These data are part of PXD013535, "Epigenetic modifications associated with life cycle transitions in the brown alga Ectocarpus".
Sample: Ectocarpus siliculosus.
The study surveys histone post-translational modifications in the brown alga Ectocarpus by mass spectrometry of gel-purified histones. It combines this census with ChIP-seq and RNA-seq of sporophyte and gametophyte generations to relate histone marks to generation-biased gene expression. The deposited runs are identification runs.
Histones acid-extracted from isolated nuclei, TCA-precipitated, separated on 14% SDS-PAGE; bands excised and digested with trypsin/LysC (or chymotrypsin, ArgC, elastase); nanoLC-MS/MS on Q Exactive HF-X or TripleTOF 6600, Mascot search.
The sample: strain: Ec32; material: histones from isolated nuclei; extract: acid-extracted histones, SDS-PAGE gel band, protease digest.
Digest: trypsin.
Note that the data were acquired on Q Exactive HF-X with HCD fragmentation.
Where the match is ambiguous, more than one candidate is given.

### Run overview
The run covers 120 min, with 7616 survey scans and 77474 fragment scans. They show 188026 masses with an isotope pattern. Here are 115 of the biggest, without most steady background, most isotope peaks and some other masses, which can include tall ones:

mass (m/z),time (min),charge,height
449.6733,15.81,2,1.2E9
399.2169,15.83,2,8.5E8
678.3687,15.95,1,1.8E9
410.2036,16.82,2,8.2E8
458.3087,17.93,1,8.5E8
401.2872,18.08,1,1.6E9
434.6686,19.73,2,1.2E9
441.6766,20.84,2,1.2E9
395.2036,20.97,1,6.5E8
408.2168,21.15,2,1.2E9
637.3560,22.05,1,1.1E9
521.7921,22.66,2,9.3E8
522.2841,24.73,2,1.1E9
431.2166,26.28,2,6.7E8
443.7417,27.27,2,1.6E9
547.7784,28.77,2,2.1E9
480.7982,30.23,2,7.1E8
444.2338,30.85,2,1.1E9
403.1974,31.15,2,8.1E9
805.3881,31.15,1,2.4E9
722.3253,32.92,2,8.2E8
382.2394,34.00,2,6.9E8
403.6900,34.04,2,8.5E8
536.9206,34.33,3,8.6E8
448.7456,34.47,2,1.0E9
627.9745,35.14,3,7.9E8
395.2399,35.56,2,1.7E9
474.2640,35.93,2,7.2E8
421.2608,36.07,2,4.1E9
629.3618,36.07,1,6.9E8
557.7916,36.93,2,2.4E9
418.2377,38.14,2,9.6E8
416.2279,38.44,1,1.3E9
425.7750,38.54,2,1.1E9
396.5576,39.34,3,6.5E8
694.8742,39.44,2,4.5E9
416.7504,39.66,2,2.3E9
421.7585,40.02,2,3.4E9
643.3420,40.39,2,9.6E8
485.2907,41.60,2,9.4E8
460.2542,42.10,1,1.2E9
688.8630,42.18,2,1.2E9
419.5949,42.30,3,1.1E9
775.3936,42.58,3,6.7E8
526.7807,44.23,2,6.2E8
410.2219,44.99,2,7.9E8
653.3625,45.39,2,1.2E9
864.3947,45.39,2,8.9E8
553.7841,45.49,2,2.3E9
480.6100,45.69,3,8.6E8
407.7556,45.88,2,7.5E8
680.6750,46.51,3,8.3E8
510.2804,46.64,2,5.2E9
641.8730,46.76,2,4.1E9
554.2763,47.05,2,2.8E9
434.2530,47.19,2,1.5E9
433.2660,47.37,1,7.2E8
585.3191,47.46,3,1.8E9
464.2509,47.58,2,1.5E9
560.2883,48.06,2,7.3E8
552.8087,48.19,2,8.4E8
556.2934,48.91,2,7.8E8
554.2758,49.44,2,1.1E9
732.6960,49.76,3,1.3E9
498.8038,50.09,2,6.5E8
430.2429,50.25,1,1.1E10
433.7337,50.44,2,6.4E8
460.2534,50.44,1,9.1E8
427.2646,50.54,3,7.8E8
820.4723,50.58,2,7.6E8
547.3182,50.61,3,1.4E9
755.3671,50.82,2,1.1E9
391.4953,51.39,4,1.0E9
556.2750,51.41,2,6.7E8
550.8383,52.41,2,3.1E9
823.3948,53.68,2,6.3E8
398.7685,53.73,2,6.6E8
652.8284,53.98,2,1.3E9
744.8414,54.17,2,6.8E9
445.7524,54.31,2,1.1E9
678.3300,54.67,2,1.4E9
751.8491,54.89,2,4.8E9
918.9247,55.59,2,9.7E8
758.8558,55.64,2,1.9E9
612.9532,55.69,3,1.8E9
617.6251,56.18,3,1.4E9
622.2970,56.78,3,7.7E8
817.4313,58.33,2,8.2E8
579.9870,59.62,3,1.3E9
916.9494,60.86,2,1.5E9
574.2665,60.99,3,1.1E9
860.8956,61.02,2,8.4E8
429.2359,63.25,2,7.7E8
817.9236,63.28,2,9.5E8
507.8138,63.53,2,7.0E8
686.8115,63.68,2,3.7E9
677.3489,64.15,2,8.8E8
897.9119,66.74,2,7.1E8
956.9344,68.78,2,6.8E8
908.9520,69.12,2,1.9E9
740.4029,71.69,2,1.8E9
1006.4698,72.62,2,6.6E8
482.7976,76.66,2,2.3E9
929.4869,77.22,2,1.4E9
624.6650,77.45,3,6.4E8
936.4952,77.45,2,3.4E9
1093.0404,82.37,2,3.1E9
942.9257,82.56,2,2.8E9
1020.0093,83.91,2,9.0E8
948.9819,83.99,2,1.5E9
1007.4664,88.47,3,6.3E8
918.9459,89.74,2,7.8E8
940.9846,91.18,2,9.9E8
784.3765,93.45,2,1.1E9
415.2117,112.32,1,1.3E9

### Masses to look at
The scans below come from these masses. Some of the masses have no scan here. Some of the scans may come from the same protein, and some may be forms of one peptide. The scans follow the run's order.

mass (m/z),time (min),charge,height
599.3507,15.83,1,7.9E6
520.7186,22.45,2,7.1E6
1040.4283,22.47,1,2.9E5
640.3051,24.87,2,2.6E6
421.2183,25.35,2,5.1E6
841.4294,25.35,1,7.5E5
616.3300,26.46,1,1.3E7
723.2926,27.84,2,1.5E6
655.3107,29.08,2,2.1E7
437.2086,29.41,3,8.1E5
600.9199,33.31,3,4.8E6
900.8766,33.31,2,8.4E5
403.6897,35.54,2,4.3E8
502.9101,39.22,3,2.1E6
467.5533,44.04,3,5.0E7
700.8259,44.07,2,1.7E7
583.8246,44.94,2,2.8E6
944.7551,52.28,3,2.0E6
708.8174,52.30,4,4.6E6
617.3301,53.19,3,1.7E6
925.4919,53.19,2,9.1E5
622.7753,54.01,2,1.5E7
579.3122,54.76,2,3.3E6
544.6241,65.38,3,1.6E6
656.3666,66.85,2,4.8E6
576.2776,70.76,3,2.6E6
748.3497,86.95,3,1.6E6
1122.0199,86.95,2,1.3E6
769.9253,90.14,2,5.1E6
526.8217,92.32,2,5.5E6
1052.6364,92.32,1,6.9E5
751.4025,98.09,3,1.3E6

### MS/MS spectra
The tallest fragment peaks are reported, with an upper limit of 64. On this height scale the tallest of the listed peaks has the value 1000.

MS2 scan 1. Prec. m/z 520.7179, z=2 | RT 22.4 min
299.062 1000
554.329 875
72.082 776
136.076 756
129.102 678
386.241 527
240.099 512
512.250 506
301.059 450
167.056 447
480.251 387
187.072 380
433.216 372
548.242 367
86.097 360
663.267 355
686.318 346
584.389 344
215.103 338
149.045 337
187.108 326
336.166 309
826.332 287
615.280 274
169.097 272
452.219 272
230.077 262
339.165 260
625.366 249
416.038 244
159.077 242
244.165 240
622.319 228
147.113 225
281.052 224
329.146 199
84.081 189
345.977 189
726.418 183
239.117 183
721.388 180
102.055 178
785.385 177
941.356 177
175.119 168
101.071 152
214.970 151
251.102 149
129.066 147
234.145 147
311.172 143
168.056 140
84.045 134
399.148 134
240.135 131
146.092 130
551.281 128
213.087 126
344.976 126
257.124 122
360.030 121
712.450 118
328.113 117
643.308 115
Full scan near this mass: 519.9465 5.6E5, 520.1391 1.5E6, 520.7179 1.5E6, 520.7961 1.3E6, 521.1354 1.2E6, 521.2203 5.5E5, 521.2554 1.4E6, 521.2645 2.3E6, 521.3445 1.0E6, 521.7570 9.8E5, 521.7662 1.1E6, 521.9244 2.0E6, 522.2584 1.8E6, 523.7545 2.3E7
What each peak is:
ion	m/z
y1+	175.119
y5+	433.216
y6+	548.242
y7+	663.267
y8+	826.332
y9+	941.356
b2+	215.103
a2+	187.108
internal DGG	230.077
imm. V	72.082
imm. Y	136.076
First choice: VDYDDGGSGR, probability 99%
From: Similar to arginine/serine-rich splicing factor 7 (Esi_0638_0002, D7G5E4)
Likely also present: QQVAYAM(ox)SK (2+, m/z 521.26): y1+ 147.113, y2+ 234.145, b2+ 257.124, y4+ 452.219, y5+ 615.280, y6+ 686.318, y7+ 785.385

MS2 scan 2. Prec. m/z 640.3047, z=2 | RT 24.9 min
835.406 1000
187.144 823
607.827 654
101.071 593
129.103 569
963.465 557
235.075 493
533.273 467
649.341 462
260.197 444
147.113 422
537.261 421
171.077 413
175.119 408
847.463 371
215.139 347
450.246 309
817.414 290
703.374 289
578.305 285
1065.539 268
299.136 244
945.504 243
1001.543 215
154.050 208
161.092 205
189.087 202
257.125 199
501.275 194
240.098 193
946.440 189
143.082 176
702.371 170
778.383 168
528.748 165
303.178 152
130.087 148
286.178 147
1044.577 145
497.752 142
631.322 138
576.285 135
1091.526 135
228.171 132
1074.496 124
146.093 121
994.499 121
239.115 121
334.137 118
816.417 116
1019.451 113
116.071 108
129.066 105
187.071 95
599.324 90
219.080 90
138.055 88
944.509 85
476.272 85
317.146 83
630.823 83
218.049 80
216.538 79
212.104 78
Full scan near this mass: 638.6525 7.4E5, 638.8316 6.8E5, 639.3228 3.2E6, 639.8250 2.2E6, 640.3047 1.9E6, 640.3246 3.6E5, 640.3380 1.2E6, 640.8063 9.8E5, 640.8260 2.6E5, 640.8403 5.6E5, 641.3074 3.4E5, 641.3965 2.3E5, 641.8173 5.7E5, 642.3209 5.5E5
What each peak is:
ion	m/z
y1+	175.119
y2+	303.178
y3+	450.246
y4+	578.305
y5+	649.341
y6+	778.383
y7+	835.406
y8+	963.465
y9+	1091.526
b2+	189.087
b3+	317.146
y8-NH3+	946.440
y9-NH3+	1074.496
y9-H2O++	537.261
b2-H2O+	171.077
b3-H2O+	299.136
a2+	161.092
imm. Q	101.071
First choice: STQQGEAQFQR, probability 99%
From: EcxA zinc-binding domain-containing protein (Esi_0038_0051, D8LLX5)
Likely also present: TIAM(ox)GSTEGLKR (2+, m/z 640.34): b2+ 215.139, b3+ 286.178, y8+ 847.463, y9+ 994.499, y10+ 1065.539

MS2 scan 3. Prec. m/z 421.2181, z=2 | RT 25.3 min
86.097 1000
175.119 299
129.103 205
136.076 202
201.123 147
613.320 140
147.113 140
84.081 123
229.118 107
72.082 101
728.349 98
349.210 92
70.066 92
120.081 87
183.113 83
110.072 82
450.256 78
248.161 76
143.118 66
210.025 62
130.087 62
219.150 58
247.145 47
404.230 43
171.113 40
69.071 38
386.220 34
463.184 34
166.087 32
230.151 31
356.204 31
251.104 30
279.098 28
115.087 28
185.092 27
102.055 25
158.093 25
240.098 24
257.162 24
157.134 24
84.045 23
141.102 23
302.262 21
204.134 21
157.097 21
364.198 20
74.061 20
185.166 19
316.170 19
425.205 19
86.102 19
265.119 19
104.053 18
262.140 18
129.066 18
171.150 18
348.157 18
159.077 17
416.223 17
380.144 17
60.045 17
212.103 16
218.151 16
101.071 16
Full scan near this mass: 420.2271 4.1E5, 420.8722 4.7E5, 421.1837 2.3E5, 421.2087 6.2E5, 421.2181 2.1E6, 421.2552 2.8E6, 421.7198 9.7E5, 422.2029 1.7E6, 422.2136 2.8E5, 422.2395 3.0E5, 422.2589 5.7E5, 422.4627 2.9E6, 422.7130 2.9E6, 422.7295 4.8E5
What each peak is:
ion	m/z
y1+	147.113
y2+	248.161
y3+	349.210
y4+	450.256
y5+	613.320
y6+	728.349
b2+	229.118
y1-H2O+	129.103
y1-NH3+	130.087
y2-H2O+	230.151
a2+	201.123
internal DY-CO	251.104
internal YT	265.119
internal DY	279.098
internal DYT	380.144
imm. T	74.061
imm. K-NH3	84.081
imm. L/I	86.097
imm. Y	136.076
First choice: IDYTTTK, probability 99%
From: Large ribosomal subunit protein bL33c (rpl33, D1J7B7)

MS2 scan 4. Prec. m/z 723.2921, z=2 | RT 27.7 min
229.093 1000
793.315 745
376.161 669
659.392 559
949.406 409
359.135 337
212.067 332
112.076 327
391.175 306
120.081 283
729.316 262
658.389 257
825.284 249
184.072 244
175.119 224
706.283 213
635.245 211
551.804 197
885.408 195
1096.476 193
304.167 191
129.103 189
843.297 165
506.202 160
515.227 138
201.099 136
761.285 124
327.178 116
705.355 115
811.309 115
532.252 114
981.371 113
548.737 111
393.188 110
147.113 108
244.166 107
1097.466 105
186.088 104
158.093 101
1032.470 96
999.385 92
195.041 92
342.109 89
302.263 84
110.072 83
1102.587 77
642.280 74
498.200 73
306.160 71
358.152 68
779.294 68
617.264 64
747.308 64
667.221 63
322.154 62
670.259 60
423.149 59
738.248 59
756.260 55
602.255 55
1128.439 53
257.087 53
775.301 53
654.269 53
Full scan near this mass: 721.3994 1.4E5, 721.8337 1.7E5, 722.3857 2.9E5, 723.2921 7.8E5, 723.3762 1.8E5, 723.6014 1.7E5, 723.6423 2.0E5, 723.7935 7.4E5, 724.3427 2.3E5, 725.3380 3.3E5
What each peak is: none made
First choice: no peptide assigned

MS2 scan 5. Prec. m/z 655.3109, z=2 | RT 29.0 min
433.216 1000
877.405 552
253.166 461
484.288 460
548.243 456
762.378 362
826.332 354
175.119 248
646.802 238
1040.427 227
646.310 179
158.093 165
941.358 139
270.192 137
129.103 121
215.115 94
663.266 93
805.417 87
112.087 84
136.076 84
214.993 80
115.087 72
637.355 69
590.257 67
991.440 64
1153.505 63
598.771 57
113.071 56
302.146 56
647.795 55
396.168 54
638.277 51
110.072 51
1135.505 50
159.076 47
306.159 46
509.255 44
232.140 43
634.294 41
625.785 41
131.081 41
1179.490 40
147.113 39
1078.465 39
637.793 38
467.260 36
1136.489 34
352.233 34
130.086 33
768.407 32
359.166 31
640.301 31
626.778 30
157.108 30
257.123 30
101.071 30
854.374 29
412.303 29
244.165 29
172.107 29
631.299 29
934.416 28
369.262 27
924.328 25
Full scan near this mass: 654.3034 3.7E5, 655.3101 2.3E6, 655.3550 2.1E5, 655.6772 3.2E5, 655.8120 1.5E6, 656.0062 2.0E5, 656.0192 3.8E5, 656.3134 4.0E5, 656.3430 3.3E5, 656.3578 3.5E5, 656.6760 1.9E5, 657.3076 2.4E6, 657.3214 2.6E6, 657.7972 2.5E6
Against scan 1, this peptide measures about 269.19 Da heavier. Shared peaks include that scan's y1+, y5+, y6+, y7+, y8+ and y9+. Shifted by that mass: scan 1's b2+ to 484.288 (b4+ here).
What each peak is:
ion	m/z
y1+	175.119
y2+	232.140
y5+	433.216
y6+	548.243
y7+	663.266
y8+	826.332
y9+	941.358
y10+	1040.427
y11++	598.771
b2+	270.192
b3+	369.262
b4+	484.288
b6+	762.378
b7+	877.405
b9+	991.440
b11+	1135.505
y1-H2O+	157.108
y1-NH3+	158.093
y2-NH3+	215.115
y3-NH3+	302.146
y4-NH3+	359.166
y9-NH3+	924.328
y11-NH3++	590.257
b2-NH3+	253.166
b3-NH3+	352.233
b4-NH3+	467.260
parent-H2O++	646.310
parent-NH3++	646.802
imm. R-NH3	112.087
imm. Y	136.076
First choice: IRVDYDDGGSGR, probability 99%
From: Similar to arginine/serine-rich splicing factor 7 (Esi_0638_0002, D7G5E4)

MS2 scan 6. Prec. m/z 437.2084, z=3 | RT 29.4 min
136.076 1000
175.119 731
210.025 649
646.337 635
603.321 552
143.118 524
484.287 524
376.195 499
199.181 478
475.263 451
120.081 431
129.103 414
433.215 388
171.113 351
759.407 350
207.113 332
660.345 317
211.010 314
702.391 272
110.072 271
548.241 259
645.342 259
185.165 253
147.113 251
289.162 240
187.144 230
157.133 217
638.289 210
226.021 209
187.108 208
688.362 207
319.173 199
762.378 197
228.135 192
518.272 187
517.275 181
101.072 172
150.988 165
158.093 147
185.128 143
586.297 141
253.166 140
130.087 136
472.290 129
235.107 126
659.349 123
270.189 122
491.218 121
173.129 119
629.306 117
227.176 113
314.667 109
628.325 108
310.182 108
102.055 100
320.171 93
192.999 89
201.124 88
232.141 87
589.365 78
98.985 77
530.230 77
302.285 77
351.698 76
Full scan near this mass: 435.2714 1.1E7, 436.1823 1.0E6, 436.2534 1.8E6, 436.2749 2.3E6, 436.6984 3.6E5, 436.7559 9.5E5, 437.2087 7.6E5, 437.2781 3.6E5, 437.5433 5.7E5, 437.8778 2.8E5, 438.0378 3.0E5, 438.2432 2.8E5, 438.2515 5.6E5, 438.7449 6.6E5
The same neutral mass as scan 5, in a different charge state and at about the same time. Shared peaks include that scan's b2+, b4+, b6+, y1+, y2+, y5+ and y6+.
What each peak is:
ion	m/z
y1+	175.119
y2+	232.141
y3+	319.173
y4+	376.195
y5+	433.215
y6+	548.241
b2+	270.189
b4+	484.287
b6+	762.378
y1-NH3+	158.093
y6-H2O+	530.230
b2-NH3+	253.166
imm. Y	136.076
First choice: IRVDYDDGGSGR, probability 99%
From: Similar to arginine/serine-rich splicing factor 7 (Esi_0638_0002, D7G5E4)

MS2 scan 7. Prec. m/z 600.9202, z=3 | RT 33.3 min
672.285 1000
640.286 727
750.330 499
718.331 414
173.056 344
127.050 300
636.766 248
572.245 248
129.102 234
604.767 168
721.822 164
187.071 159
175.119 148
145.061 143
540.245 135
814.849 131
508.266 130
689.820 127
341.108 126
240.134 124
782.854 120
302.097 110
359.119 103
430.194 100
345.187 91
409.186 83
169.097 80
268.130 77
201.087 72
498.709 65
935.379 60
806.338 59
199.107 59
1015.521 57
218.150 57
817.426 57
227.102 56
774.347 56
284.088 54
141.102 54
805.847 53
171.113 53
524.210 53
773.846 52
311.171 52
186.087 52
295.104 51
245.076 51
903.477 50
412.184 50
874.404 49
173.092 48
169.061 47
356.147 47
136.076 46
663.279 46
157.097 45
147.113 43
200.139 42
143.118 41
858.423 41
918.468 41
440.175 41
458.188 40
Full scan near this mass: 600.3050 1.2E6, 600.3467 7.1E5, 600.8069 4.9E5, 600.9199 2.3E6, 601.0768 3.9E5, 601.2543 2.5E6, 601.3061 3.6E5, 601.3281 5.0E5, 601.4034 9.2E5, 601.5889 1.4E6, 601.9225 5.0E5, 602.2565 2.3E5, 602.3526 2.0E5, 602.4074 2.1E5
What each peak is:
ion	m/z
y1+	175.119
y3+	409.186
y4+	524.210
y8++	498.709
y9++	572.245
y10++	636.766
y11++	672.285
y12++	721.822
y13++	750.330
y14++	814.849
b2+	173.056
b3+	302.097
b4+	359.119
b5+	458.188
y3-CH4SO+	345.187
y9-CH4SO++	540.245
y10-CH4SO++	604.767
y11-CH4SO++	640.286
y11-H2O++	663.279
y12-CH4SO++	689.820
y13-CH4SO++	718.331
y14-CH4SO++	782.854
y14-H2O++	805.847
y14-NH3++	806.338
b3-H2O+	284.088
b4-H2O+	341.108
b5-H2O+	440.175
a2+	145.061
a5+	430.194
internal GV-CO	129.102
internal VA-CO	143.118
internal GV	157.097
internal EG-H2O	169.061
internal VA	171.113
internal AE-CO	173.092
internal EG	187.071
internal AE	201.087
internal DE	245.076
First choice: GDEGVAEFSNRDDM(ox)SR, probability 99%
From: Similar to arginine/serine-rich splicing factor 7 (Esi_0638_0002, D7G5E4)

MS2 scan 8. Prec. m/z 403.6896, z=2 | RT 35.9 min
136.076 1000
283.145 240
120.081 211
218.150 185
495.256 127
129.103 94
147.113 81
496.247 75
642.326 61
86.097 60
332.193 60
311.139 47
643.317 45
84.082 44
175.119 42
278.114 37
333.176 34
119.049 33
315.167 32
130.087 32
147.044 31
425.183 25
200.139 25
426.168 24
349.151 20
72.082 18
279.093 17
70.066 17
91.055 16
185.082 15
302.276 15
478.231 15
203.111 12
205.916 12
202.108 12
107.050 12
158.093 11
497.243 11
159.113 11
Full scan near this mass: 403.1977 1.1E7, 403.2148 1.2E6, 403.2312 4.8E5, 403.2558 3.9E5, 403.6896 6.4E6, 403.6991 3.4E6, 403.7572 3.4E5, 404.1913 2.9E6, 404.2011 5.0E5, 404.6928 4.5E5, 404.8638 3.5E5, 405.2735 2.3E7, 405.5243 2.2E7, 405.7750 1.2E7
What each peak is: none made
First choice: unidentified

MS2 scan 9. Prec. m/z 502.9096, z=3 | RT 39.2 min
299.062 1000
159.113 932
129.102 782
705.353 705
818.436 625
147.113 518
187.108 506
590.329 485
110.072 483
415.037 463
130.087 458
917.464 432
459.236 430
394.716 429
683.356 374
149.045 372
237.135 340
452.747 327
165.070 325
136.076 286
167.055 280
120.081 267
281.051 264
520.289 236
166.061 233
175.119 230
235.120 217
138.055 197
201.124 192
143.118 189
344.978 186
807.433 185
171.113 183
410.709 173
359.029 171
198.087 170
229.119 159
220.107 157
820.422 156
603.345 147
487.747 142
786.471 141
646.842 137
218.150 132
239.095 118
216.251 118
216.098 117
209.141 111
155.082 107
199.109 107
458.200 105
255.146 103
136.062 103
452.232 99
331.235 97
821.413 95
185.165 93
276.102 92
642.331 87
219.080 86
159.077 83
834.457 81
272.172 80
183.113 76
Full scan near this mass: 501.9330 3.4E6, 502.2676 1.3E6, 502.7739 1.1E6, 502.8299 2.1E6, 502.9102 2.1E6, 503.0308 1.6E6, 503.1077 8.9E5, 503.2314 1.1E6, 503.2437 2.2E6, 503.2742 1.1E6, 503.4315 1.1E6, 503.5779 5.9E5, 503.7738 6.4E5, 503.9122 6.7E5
What each peak is:
ion	m/z
y1+	175.119
y2+	272.172
y4+	520.289
y5+	683.356
y6++	410.709
y7+	917.464
y7++	459.236
b2+	276.102
y2-NH3+	255.146
imm. H	110.072
imm. F	120.081
imm. Y	136.076
First choice: M(ox)QGSAVPHYFTPR, probability 99%
From: EcxA zinc-binding domain-containing protein (Esi_0038_0051, D8LLX5)

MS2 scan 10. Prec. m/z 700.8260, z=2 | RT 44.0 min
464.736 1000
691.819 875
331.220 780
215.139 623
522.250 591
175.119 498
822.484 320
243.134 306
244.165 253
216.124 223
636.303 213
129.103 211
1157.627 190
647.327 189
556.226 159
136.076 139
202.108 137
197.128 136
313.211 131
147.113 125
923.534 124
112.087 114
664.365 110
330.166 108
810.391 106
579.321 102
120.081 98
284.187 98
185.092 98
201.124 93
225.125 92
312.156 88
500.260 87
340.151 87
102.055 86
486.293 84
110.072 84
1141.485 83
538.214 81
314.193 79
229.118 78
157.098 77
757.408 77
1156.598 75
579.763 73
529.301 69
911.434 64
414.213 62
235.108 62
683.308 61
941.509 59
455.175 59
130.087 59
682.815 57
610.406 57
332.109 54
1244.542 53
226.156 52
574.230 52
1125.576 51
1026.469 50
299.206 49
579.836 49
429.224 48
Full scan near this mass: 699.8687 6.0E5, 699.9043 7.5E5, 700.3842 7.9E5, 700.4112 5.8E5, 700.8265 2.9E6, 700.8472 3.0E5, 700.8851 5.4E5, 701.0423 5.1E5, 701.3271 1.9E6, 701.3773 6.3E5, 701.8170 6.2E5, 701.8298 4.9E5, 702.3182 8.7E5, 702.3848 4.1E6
What each peak is:
ion	m/z
y1+	175.119
y2+	331.220
y6++	414.213
y7++	464.736
y8++	522.250
y9++	579.763
y10++	636.303
b2+	243.134
y2-H2O+	313.211
y2-NH3+	314.193
y3-NH3+	429.224
y4-NH3+	500.260
y5-NH3+	647.327
y6-NH3+	810.391
y7-NH3+	911.434
y8-NH3+	1026.469
y9-NH3+	1141.485
b2-H2O+	225.125
b3-H2O+	340.151
b4-H2O+	455.175
b5-H2O+	556.226
a1+	102.055
a2+	215.139
a3+	330.166
parent-H2O++	691.819
internal LD-CO	201.124
internal LD	229.118
internal DDT	332.109
imm. R-NH3	112.087
imm. F	120.081
imm. Y	136.076
First choice: ELDDTYFADRR, probability 99%
From: Similar to arginine/serine-rich splicing factor 7 (Esi_0638_0002, D7G5E4)
Likely also present: LESFTPDRPLPK (2+, m/z 700.38): y1+ 147.113, y2+ 244.165, y5+ 610.406, y7+ 822.484, y8+ 923.534, b10+ 1156.598, y10+ 1157.627

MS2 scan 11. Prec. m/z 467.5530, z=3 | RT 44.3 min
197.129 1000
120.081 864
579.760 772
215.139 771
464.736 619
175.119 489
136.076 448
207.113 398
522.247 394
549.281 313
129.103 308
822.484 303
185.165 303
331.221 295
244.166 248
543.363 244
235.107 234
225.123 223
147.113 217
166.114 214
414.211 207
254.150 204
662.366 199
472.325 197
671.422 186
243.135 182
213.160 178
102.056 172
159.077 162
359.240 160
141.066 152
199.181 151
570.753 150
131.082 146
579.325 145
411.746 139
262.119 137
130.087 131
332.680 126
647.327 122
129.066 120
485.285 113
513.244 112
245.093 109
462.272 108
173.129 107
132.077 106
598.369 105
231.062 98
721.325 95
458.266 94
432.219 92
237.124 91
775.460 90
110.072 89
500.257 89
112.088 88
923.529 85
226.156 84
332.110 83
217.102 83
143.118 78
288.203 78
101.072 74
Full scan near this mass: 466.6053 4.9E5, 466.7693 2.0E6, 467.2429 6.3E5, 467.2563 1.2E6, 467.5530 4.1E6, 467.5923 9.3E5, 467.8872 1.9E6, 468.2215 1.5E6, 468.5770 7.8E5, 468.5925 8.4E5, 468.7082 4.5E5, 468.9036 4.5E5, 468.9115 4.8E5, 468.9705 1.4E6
The same neutral mass as scan 10, in a different charge state and at about the same time. Shared peaks include scan 10's b2+, y1+, y2+, y6++, y7++, y8++ and y9++.
What each peak is:
ion	m/z
y1+	175.119
y2+	331.221
y2++	166.114
y5++	332.680
y6++	414.211
y7++	464.736
y8++	522.247
y9++	579.760
b2+	243.135
y4-NH3+	500.257
y5-NH3+	647.327
y8-H2O++	513.244
y9-H2O++	570.753
b2-H2O+	225.123
a1+	102.056
a2+	215.139
internal DD	231.062
internal DDT	332.110
imm. R-NH3	112.088
imm. F	120.081
imm. Y	136.076
First choice: ELDDTYFADRR, probability 99%
From: Similar to arginine/serine-rich splicing factor 7 (Esi_0638_0002, D7G5E4)

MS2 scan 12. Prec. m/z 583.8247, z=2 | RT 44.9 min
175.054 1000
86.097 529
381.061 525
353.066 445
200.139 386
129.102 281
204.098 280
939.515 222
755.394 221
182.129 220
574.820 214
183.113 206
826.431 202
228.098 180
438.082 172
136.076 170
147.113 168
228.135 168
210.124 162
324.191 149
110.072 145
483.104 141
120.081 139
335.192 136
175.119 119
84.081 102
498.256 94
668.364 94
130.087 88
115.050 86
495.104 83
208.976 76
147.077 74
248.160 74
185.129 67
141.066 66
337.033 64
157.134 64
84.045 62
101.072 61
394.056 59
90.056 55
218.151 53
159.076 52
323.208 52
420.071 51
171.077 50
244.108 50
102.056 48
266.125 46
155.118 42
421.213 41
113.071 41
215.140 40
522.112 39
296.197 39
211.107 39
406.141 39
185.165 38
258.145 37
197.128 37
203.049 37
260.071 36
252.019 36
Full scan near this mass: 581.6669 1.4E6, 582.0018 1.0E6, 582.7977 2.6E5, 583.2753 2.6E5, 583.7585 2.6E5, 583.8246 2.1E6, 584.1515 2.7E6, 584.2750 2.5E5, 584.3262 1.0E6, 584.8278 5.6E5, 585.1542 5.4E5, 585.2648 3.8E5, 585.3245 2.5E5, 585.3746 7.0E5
What each peak is:
ion	m/z
y1+	147.113
y2+	248.160
y3+	335.192
y4+	498.256
y6+	668.364
y7+	755.394
y8+	826.431
y9+	939.515
b2+	228.135
y1-H2O+	129.102
y1-NH3+	130.087
b2-H2O+	210.124
b2-NH3+	211.107
b3-H2O+	323.208
b3-NH3+	324.191
a1+	101.072
a2+	200.139
parent-H2O++	574.820
internal SGL	258.145
imm. Q-NH3	84.045
imm. K-NH3	84.081
imm. L/I	86.097
imm. Y	136.076
First choice: QVLASGLYSTK, probability 99%
From: EcxA zinc-binding domain-containing protein (Esi_0038_0051, D8LLX5)

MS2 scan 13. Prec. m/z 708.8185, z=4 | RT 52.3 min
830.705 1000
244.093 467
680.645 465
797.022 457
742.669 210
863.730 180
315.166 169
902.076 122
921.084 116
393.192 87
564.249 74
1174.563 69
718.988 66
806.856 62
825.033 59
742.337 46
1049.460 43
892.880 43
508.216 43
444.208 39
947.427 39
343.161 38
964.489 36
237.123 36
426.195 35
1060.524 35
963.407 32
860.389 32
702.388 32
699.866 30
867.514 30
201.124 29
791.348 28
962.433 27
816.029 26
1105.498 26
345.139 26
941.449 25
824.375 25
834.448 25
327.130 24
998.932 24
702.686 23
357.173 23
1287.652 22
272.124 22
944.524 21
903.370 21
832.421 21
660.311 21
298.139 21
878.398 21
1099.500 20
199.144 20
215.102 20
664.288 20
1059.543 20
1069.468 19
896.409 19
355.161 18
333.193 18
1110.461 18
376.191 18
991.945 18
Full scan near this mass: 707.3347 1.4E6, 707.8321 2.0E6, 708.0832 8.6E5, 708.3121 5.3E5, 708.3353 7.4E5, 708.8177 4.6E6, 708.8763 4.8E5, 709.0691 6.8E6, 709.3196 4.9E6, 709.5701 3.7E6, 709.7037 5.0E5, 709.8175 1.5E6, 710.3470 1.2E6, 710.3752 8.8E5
What each peak is:
ion	m/z
y3+	393.192
y4+	508.216
y9++	564.249
y11++	664.288
y13++	742.337
y14++	806.856
y16++	892.880
y18+++	680.645
y19+++	718.988
y20+++	742.669
y21+++	797.022
y22+++	830.705
y23+++	863.730
y24+++	902.076
y25+++	921.084
b3+	244.093
b4+	343.161
b5+	444.208
y9-NH3+	1110.461
y19-NH3++	1069.468
b5-H2O+	426.195
a4+	315.166
internal VT	201.124
internal DV	215.102
internal GDV	272.124
First choice: AGDVTYADVRGDEGVAEFSNRDDMSR, probability 99%
From: Similar to arginine/serine-rich splicing factor 7 (Esi_0638_0002, D7G5E4)

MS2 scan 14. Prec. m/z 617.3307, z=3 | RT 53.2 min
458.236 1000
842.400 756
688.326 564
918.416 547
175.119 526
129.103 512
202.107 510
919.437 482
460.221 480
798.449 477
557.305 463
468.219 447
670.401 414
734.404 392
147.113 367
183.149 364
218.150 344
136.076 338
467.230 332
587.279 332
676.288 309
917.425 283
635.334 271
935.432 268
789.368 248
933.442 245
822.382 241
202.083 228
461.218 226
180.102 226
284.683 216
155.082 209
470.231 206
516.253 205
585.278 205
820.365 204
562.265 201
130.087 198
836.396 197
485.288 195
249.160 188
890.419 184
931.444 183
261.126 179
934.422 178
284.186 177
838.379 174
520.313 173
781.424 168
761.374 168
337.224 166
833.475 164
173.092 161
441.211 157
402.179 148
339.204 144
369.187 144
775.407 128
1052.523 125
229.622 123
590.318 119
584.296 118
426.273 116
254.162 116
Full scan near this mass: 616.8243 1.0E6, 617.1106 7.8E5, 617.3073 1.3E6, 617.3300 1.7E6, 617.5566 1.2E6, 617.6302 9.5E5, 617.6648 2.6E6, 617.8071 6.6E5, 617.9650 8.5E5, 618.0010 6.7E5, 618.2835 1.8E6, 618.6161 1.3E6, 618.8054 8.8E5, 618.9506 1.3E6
What each peak is:
ion	m/z
y1+	175.119
y4+	458.236
y4++	229.622
y5+	557.305
y7+	798.449
b5+	587.279
b6+	688.326
b8+	842.400
b9++	470.231
y4-NH3+	441.211
y7-NH3+	781.424
internal PIQ	339.204
First choice: RVESDTPGPIQLVPADR, probability 99%
From: EcxA zinc-binding domain-containing protein (Esi_0038_0051, D8LLX5)
Likely also present: EALM(ox)TTVHAMTATQMVVDGTSKK (4+, m/z 617.31): y1+ 147.113, y5+ 520.313, y6+ 635.334, y7+ 734.404, y8+ 833.475

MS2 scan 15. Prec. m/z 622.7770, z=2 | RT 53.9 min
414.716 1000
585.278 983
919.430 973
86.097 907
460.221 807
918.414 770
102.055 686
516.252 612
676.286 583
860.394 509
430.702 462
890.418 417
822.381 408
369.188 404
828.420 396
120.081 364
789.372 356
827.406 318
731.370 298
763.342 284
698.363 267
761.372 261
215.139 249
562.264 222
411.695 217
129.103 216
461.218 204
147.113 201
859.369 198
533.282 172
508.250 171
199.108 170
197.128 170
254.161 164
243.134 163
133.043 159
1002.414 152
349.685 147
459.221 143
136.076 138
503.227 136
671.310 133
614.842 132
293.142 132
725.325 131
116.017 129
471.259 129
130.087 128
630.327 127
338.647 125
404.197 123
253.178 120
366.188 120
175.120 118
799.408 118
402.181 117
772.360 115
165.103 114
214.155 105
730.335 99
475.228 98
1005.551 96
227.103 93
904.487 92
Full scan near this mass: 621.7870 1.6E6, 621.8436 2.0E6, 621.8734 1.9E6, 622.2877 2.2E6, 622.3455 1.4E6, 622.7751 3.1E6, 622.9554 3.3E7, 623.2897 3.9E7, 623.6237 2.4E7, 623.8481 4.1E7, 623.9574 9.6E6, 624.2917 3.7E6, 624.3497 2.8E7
What each peak is:
ion	m/z
y1+	175.120
y4+	508.250
y5+	671.310
y6+	772.360
y8+	1002.414
b2+	243.134
a1+	102.055
a2+	215.139
imm. L/I	86.097
imm. F	120.081
imm. Y	136.076
First choice: ELDDTYFADR, probability 99%
From: Similar to arginine/serine-rich splicing factor 7 (Esi_0638_0002, D7G5E4)

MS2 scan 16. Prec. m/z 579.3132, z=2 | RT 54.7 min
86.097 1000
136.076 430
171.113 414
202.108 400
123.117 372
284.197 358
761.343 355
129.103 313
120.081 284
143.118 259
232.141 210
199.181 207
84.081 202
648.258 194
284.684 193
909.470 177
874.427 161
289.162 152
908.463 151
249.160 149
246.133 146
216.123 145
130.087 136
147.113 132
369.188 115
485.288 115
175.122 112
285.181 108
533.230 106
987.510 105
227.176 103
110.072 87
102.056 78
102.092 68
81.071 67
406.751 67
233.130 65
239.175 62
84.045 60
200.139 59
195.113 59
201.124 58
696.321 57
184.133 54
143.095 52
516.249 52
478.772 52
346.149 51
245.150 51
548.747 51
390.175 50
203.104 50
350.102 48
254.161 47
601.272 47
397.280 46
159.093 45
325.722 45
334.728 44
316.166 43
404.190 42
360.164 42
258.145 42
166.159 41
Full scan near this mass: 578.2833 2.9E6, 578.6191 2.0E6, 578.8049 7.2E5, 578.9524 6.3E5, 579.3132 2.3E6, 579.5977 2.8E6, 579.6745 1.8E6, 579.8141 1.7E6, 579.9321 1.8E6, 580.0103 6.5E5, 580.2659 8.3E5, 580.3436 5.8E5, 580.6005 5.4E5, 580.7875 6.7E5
What each peak is:
ion	m/z
y1+	175.122
y2+	232.141
y3+	289.162
y4+	404.190
y5+	533.230
y6+	648.258
y7+	761.343
y8+	874.427
y9+	987.510
b2+	171.113
b3+	284.197
b4+	397.280
a2+	143.118
internal LI-CO	199.181
internal LI	227.176
imm. E-H2O	84.045
imm. L/I	86.097
imm. E	102.056
First choice: AVLILDEDGGR, probability 99%
From: Coatomer subunit zeta (CPC4, D7G402)

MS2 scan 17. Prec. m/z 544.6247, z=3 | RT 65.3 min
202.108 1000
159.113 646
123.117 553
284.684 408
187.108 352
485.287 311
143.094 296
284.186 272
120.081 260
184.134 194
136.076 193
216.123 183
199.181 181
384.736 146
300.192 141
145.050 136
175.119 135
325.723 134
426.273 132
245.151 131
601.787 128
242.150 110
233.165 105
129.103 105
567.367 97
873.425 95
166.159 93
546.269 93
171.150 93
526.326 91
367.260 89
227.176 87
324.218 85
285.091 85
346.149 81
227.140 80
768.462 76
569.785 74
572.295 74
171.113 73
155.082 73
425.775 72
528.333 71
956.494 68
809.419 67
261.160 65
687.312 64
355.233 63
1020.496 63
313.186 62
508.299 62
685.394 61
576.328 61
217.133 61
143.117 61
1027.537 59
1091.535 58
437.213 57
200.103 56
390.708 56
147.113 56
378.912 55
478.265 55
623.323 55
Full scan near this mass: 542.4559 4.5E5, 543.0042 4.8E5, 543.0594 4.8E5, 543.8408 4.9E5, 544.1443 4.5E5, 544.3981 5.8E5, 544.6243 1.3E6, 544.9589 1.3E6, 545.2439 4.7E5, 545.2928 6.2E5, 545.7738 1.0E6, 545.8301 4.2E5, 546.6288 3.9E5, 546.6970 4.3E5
What each peak is:
ion	m/z
y1+	175.119
y4+	572.295
y7+	873.425
y7++	437.213
y8+	1020.496
y9+	1091.535
y9++	546.269
b2+	187.108
b3+	300.192
y4-CH4SO+	508.299
y5-CH4SO+	623.323
y8-CH4SO+	956.494
y9-CH4SO+	1027.537
y10-NH3++	601.787
a2+	159.113
internal LQA	313.186
internal LLQ	355.233
internal LLQA	426.273
imm. F	120.081
First choice: SVLLQAFSVDHIM(ox)R, probability 99%
From: EcxA zinc-binding domain-containing protein (Esi_0038_0051, D8LLX5)

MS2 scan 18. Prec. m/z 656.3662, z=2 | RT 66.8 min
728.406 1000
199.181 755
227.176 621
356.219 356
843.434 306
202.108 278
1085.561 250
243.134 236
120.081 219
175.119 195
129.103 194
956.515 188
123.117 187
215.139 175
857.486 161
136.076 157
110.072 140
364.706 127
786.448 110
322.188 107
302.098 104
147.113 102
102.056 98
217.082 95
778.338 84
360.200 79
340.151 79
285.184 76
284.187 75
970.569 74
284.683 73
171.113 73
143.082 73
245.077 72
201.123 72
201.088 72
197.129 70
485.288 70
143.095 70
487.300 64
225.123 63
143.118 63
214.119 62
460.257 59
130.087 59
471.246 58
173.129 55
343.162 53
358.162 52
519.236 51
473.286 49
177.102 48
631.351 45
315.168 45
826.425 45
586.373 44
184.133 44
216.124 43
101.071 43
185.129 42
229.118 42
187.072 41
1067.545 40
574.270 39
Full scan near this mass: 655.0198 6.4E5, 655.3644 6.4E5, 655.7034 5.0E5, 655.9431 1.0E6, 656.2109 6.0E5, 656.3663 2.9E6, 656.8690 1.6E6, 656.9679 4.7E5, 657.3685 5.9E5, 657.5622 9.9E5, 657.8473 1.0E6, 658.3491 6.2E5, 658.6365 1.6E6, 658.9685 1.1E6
What each peak is:
ion	m/z
y1+	175.119
y3+	360.200
y4+	473.286
y6+	631.351
y7+	728.406
y7++	364.706
y8+	843.434
y9+	956.515
y10+	1085.561
b2+	227.176
b3+	356.219
y10-H2O+	1067.545
a2+	199.181
internal AI	185.129
internal ID-CO	201.123
internal LE-CO	215.139
internal LE-H2O	225.123
internal ID	229.118
internal LE	243.134
internal EID-H2O	340.151
internal EID	358.162
internal LEID	471.246
imm. E	102.056
First choice: ILEIDPSAIANR, probability 99%
From: Coatomer subunit zeta (CPC4, D7G402)

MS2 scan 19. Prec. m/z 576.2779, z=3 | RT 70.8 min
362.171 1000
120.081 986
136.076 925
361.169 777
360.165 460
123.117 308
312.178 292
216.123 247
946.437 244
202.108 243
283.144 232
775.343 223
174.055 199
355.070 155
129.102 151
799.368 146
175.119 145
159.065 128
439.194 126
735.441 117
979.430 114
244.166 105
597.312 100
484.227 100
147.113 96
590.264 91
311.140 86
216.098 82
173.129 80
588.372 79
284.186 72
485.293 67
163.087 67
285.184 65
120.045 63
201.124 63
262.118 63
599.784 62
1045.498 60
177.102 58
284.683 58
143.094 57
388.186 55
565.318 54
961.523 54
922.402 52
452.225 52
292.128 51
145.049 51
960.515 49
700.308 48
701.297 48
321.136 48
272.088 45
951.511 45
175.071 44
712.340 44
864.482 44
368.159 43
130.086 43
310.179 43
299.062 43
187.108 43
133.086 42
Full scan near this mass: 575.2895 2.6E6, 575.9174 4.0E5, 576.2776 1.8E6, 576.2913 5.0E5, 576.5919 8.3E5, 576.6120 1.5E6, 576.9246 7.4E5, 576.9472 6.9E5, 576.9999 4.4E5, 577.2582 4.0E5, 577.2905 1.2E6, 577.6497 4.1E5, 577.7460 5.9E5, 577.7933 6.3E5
What each peak is:
ion	m/z
y1+	175.119
y2+	312.178
y4+	484.227
y5+	597.312
y6+	712.340
y7+	799.368
y8+	946.437
y9+	1045.498
a2+	129.102
internal GYF	368.159
imm. F	120.081
imm. Y	136.076
First choice: VGYFNTVFSDLGDHR, probability 99%
From: EcxA zinc-binding domain-containing protein (Esi_0038_0051, D8LLX5)

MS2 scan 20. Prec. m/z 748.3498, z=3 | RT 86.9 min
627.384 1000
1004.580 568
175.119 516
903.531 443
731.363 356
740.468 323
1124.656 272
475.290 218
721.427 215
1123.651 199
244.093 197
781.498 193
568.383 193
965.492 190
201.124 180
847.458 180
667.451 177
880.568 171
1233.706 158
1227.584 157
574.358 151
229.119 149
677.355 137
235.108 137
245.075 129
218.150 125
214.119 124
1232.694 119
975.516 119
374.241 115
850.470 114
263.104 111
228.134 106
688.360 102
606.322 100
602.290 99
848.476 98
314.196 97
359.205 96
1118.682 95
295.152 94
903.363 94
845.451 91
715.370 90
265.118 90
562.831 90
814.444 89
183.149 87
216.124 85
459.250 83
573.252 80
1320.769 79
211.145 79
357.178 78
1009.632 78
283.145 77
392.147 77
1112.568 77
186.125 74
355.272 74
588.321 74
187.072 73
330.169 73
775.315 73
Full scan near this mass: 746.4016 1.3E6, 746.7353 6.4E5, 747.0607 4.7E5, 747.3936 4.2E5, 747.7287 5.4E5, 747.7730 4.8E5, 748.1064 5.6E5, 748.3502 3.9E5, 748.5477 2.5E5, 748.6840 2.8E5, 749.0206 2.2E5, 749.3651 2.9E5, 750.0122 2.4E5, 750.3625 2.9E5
What each peak is:
ion	m/z
y2+	218.150
y4+	374.241
y5+	475.290
y6+	574.358
y7+	721.427
y8+	850.470
y9+	965.492
y10+	1112.568
y11+	1227.584
b2+	229.119
b3+	330.169
b5+	573.252
b7+	775.315
b8+	903.363
a2+	201.124
First choice: IDTDQSDQIDFDEFVTGVAK, probability 99%
From: Sodium calcium exchanger (NCX, D8LRU1)
Likely also present: KLINVVNVQDITYLPLIER (3+, m/z 747.44): y1+ 175.119, b3+ 355.272, b5+ 568.383, y5+ 627.384, b6+ 667.451, y6+ 740.468, b7+ 781.498, b8+ 880.568, y7+ 903.531, y8+ 1004.580, b10+ 1123.651, y10+ 1232.694

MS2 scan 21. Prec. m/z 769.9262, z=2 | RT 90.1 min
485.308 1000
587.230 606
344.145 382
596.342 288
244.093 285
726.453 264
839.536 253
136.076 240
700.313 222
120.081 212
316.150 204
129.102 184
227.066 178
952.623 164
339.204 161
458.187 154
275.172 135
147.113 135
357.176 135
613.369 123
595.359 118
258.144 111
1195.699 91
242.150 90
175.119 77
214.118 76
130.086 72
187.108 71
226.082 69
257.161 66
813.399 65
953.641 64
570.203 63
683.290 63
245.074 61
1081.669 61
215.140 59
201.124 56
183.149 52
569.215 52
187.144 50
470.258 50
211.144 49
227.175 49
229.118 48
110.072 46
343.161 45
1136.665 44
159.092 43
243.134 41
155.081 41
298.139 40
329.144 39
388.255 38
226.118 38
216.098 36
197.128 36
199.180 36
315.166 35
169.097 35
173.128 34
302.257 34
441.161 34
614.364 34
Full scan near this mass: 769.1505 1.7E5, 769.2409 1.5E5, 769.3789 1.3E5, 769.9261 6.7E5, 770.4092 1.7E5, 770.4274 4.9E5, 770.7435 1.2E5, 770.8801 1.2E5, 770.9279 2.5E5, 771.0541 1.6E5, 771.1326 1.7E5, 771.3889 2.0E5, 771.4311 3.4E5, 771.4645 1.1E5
What each peak is:
ion	m/z
y1+	147.113
y2+	275.172
y3+	388.255
y4+	485.308
y5+	613.369
y6+	726.453
y7+	839.536
y8+	952.623
y9+	1081.669
y10+	1195.699
b2+	245.074
b3+	344.145
b4+	458.187
b5+	587.230
b6+	700.313
b7+	813.399
y1-H2O+	129.102
y1-NH3+	130.086
y2-H2O+	257.161
y2-NH3+	258.144
y5-NH3+	596.342
b2-H2O+	227.066
b4-NH3+	441.161
b5-H2O+	569.215
b5-NH3+	570.203
b6-NH3+	683.290
a3+	316.150
internal PL-CO	183.149
internal LL-CO	199.180
internal PL	211.144
internal VN	214.118
internal EL-CO	215.140
internal NE-CO	216.098
internal NE-H2O	226.082
internal QP	226.118
internal LL	227.175
internal IQ	242.150
internal EL	243.134
internal NE	244.093
internal DVN	329.144
internal IQP	339.204
internal VNE	343.161
internal NEL	357.176
internal NELL	470.258
First choice: (ac)-SDVNELLIQPLQK, probability 99%
From: Uncharacterized protein (Esi_0007_0154, D8LRT4)

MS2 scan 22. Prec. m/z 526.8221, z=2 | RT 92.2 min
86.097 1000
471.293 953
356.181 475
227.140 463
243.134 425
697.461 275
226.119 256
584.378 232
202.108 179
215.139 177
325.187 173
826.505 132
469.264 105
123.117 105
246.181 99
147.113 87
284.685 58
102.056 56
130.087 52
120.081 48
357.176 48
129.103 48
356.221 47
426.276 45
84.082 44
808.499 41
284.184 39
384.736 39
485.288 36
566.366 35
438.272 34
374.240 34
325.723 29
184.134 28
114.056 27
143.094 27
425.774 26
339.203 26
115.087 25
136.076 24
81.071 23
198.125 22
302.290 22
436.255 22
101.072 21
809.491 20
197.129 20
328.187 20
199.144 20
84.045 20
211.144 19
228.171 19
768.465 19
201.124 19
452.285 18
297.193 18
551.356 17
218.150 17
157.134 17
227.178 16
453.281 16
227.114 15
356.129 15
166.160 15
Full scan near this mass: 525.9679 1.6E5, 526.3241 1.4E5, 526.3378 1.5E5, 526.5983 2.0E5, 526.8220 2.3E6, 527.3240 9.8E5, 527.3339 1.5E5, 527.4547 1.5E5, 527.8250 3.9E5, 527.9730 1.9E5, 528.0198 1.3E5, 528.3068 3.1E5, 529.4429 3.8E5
What each peak is:
ion	m/z
y1+	147.113
y2+	246.181
y3+	374.240
y4+	471.293
y5+	584.378
y6+	697.461
y7+	826.505
b1+	114.056
b2+	227.140
b3+	356.181
b4+	469.264
y1-H2O+	129.103
y1-NH3+	130.087
y2-H2O+	228.171
y4-H2O+	453.281
y7-H2O+	808.499
a2+	199.144
a3+	328.187
internal PQ-CO	198.125
internal LP	211.144
internal LE-CO	215.139
internal PQ	226.119
internal LL	227.178
internal LE	243.134
internal PQV	325.187
internal LPQ	339.203
internal LEL	356.221
internal LPQV	438.272
internal LLPQ	452.285
imm. E-H2O	84.045
imm. K-NH3	84.082
imm. L/I	86.097
imm. Q	101.072
imm. E	102.056
First choice: (ac)-ALELLPQVK, probability 99%
From: Coatomer subunit zeta (CPC4, D7G402)

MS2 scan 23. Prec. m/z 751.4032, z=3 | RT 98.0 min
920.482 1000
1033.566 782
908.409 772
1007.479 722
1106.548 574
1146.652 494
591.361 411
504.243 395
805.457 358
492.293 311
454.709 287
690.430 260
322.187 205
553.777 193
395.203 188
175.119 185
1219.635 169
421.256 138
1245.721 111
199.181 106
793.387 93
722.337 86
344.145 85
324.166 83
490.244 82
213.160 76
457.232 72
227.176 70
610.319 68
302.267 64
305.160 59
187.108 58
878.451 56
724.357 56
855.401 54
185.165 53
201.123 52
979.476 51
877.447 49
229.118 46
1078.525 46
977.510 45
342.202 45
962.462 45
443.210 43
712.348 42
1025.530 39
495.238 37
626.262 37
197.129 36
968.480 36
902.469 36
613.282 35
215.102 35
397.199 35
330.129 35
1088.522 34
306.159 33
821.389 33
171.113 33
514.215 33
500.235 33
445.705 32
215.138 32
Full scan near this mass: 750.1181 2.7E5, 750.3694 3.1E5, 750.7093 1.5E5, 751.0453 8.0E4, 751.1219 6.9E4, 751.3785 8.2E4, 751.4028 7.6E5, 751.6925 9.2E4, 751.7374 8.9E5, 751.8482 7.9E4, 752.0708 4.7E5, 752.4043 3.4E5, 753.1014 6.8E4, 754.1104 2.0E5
What each peak is:
ion	m/z
y1+	175.119
y2+	322.187
y3+	421.256
y4+	492.293
y5+	591.361
y6+	690.430
y7+	805.457
y8+	920.482
y9+	1033.566
y10+	1146.652
y11+	1245.721
b2+	187.108
b3+	324.166
b4+	395.203
b8+	793.387
b8++	397.199
b9+	908.409
b9++	454.709
b10+	1007.479
b10++	504.243
b11+	1106.548
b11++	553.777
b12+	1219.635
b12++	610.319
y2-NH3+	305.160
y8-H2O+	902.469
b3-H2O+	306.159
b9-H2O++	445.705
b10-H2O++	495.238
internal VA	171.113
internal VL-CO	185.165
internal LL-CO	199.181
internal LD-CO	201.123
internal VL	213.160
internal DV	215.102
internal LL	227.176
internal LD	229.118
internal DDV	330.129
internal LLD	342.202
internal LDD	344.145
internal LDDV	443.210
internal LLDD	457.232
internal PTEAD	514.215
internal PTEADV	613.282
First choice: SVHAPTEADVVLLDDVVAVFR, probability 99%
From: Coatomer subunit zeta (CPC4, D7G402)

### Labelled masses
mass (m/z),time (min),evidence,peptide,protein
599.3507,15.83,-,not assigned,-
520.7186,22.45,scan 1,VDYDDGGSGR,Similar to arginine/serine-rich splicing factor 7 (D7G5E4)
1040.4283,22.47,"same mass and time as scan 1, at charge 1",VDYDDGGSGR,Similar to arginine/serine-rich splicing factor 7 (D7G5E4)
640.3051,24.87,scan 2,STQQGEAQFQR,EcxA zinc-binding domain-containing protein (D8LLX5)
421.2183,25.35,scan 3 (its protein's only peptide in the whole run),IDYTTTK,rpl33 (rests on one peptide)
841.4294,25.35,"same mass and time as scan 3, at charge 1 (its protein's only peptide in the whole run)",IDYTTTK,rpl33 (rests on one peptide)
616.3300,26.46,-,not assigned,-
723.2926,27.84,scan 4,not assigned,-
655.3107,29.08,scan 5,IRVDYDDGGSGR,Similar to arginine/serine-rich splicing factor 7 (D7G5E4)
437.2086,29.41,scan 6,IRVDYDDGGSGR,Similar to arginine/serine-rich splicing factor 7 (D7G5E4)
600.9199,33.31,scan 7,GDEGVAEFSNRDDM(ox)SR,Similar to arginine/serine-rich splicing factor 7 (D7G5E4)
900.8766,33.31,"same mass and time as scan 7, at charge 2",GDEGVAEFSNRDDM(ox)SR,Similar to arginine/serine-rich splicing factor 7 (D7G5E4)
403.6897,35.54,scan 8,not assigned,-
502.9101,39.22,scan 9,M(ox)QGSAVPHYFTPR,EcxA zinc-binding domain-containing protein (D8LLX5)
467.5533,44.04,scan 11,ELDDTYFADRR,Similar to arginine/serine-rich splicing factor 7 (D7G5E4)
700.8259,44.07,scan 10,ELDDTYFADRR,Similar to arginine/serine-rich splicing factor 7 (D7G5E4)
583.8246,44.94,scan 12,QVLASGLYSTK,EcxA zinc-binding domain-containing protein (D8LLX5)
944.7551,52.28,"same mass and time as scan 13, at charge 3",AGDVTYADVRGDEGVAEFSNRDDMSR,Similar to arginine/serine-rich splicing factor 7 (D7G5E4)
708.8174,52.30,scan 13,AGDVTYADVRGDEGVAEFSNRDDMSR,Similar to arginine/serine-rich splicing factor 7 (D7G5E4)
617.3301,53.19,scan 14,RVESDTPGPIQLVPADR,EcxA zinc-binding domain-containing protein (D8LLX5)
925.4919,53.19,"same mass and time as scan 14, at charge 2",RVESDTPGPIQLVPADR,EcxA zinc-binding domain-containing protein (D8LLX5)
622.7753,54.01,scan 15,ELDDTYFADR,Similar to arginine/serine-rich splicing factor 7 (D7G5E4)
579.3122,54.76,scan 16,AVLILDEDGGR,CPC4
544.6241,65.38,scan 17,SVLLQAFSVDHIM(ox)R,EcxA zinc-binding domain-containing protein (D8LLX5)
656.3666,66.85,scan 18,ILEIDPSAIANR,CPC4
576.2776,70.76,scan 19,VGYFNTVFSDLGDHR,EcxA zinc-binding domain-containing protein (D8LLX5)
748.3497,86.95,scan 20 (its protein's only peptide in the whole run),IDTDQSDQIDFDEFVTGVAK,NCX (rests on one peptide)
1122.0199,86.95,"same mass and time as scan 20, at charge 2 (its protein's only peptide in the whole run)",IDTDQSDQIDFDEFVTGVAK,NCX (rests on one peptide)
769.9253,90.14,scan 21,(ac)-SDVNELLIQPLQK,Uncharacterized protein (D8LRT4)
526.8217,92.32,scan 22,(ac)-ALELLPQVK,CPC4
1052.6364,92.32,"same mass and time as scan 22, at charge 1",(ac)-ALELLPQVK,CPC4
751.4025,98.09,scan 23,SVHAPTEADVVLLDDVVAVFR,CPC4

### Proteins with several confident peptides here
- Scans 1, 5, 6, 7, 10, 11, 13 and 15: 6 peptides of Similar to arginine/serine-rich splicing factor 7 (Esi_0638_0002, D7G5E4). These scans cover residues 148-173 and 177-199 of its 249 residues.
- Scans 2, 9, 12, 14, 17 and 19: 6 peptides of EcxA zinc-binding domain-containing protein (Esi_0038_0051, D8LLX5). These scans cover residues 38-52, 440-452, 539-549, 560-570, 582-598 and 663-676 of its 805 residues.
- Scans 16, 18, 22 and 23: 4 peptides of Coatomer subunit zeta (CPC4, D7G402). These scans cover residues 2-21, 51-71 and 135-146 of its 181 residues.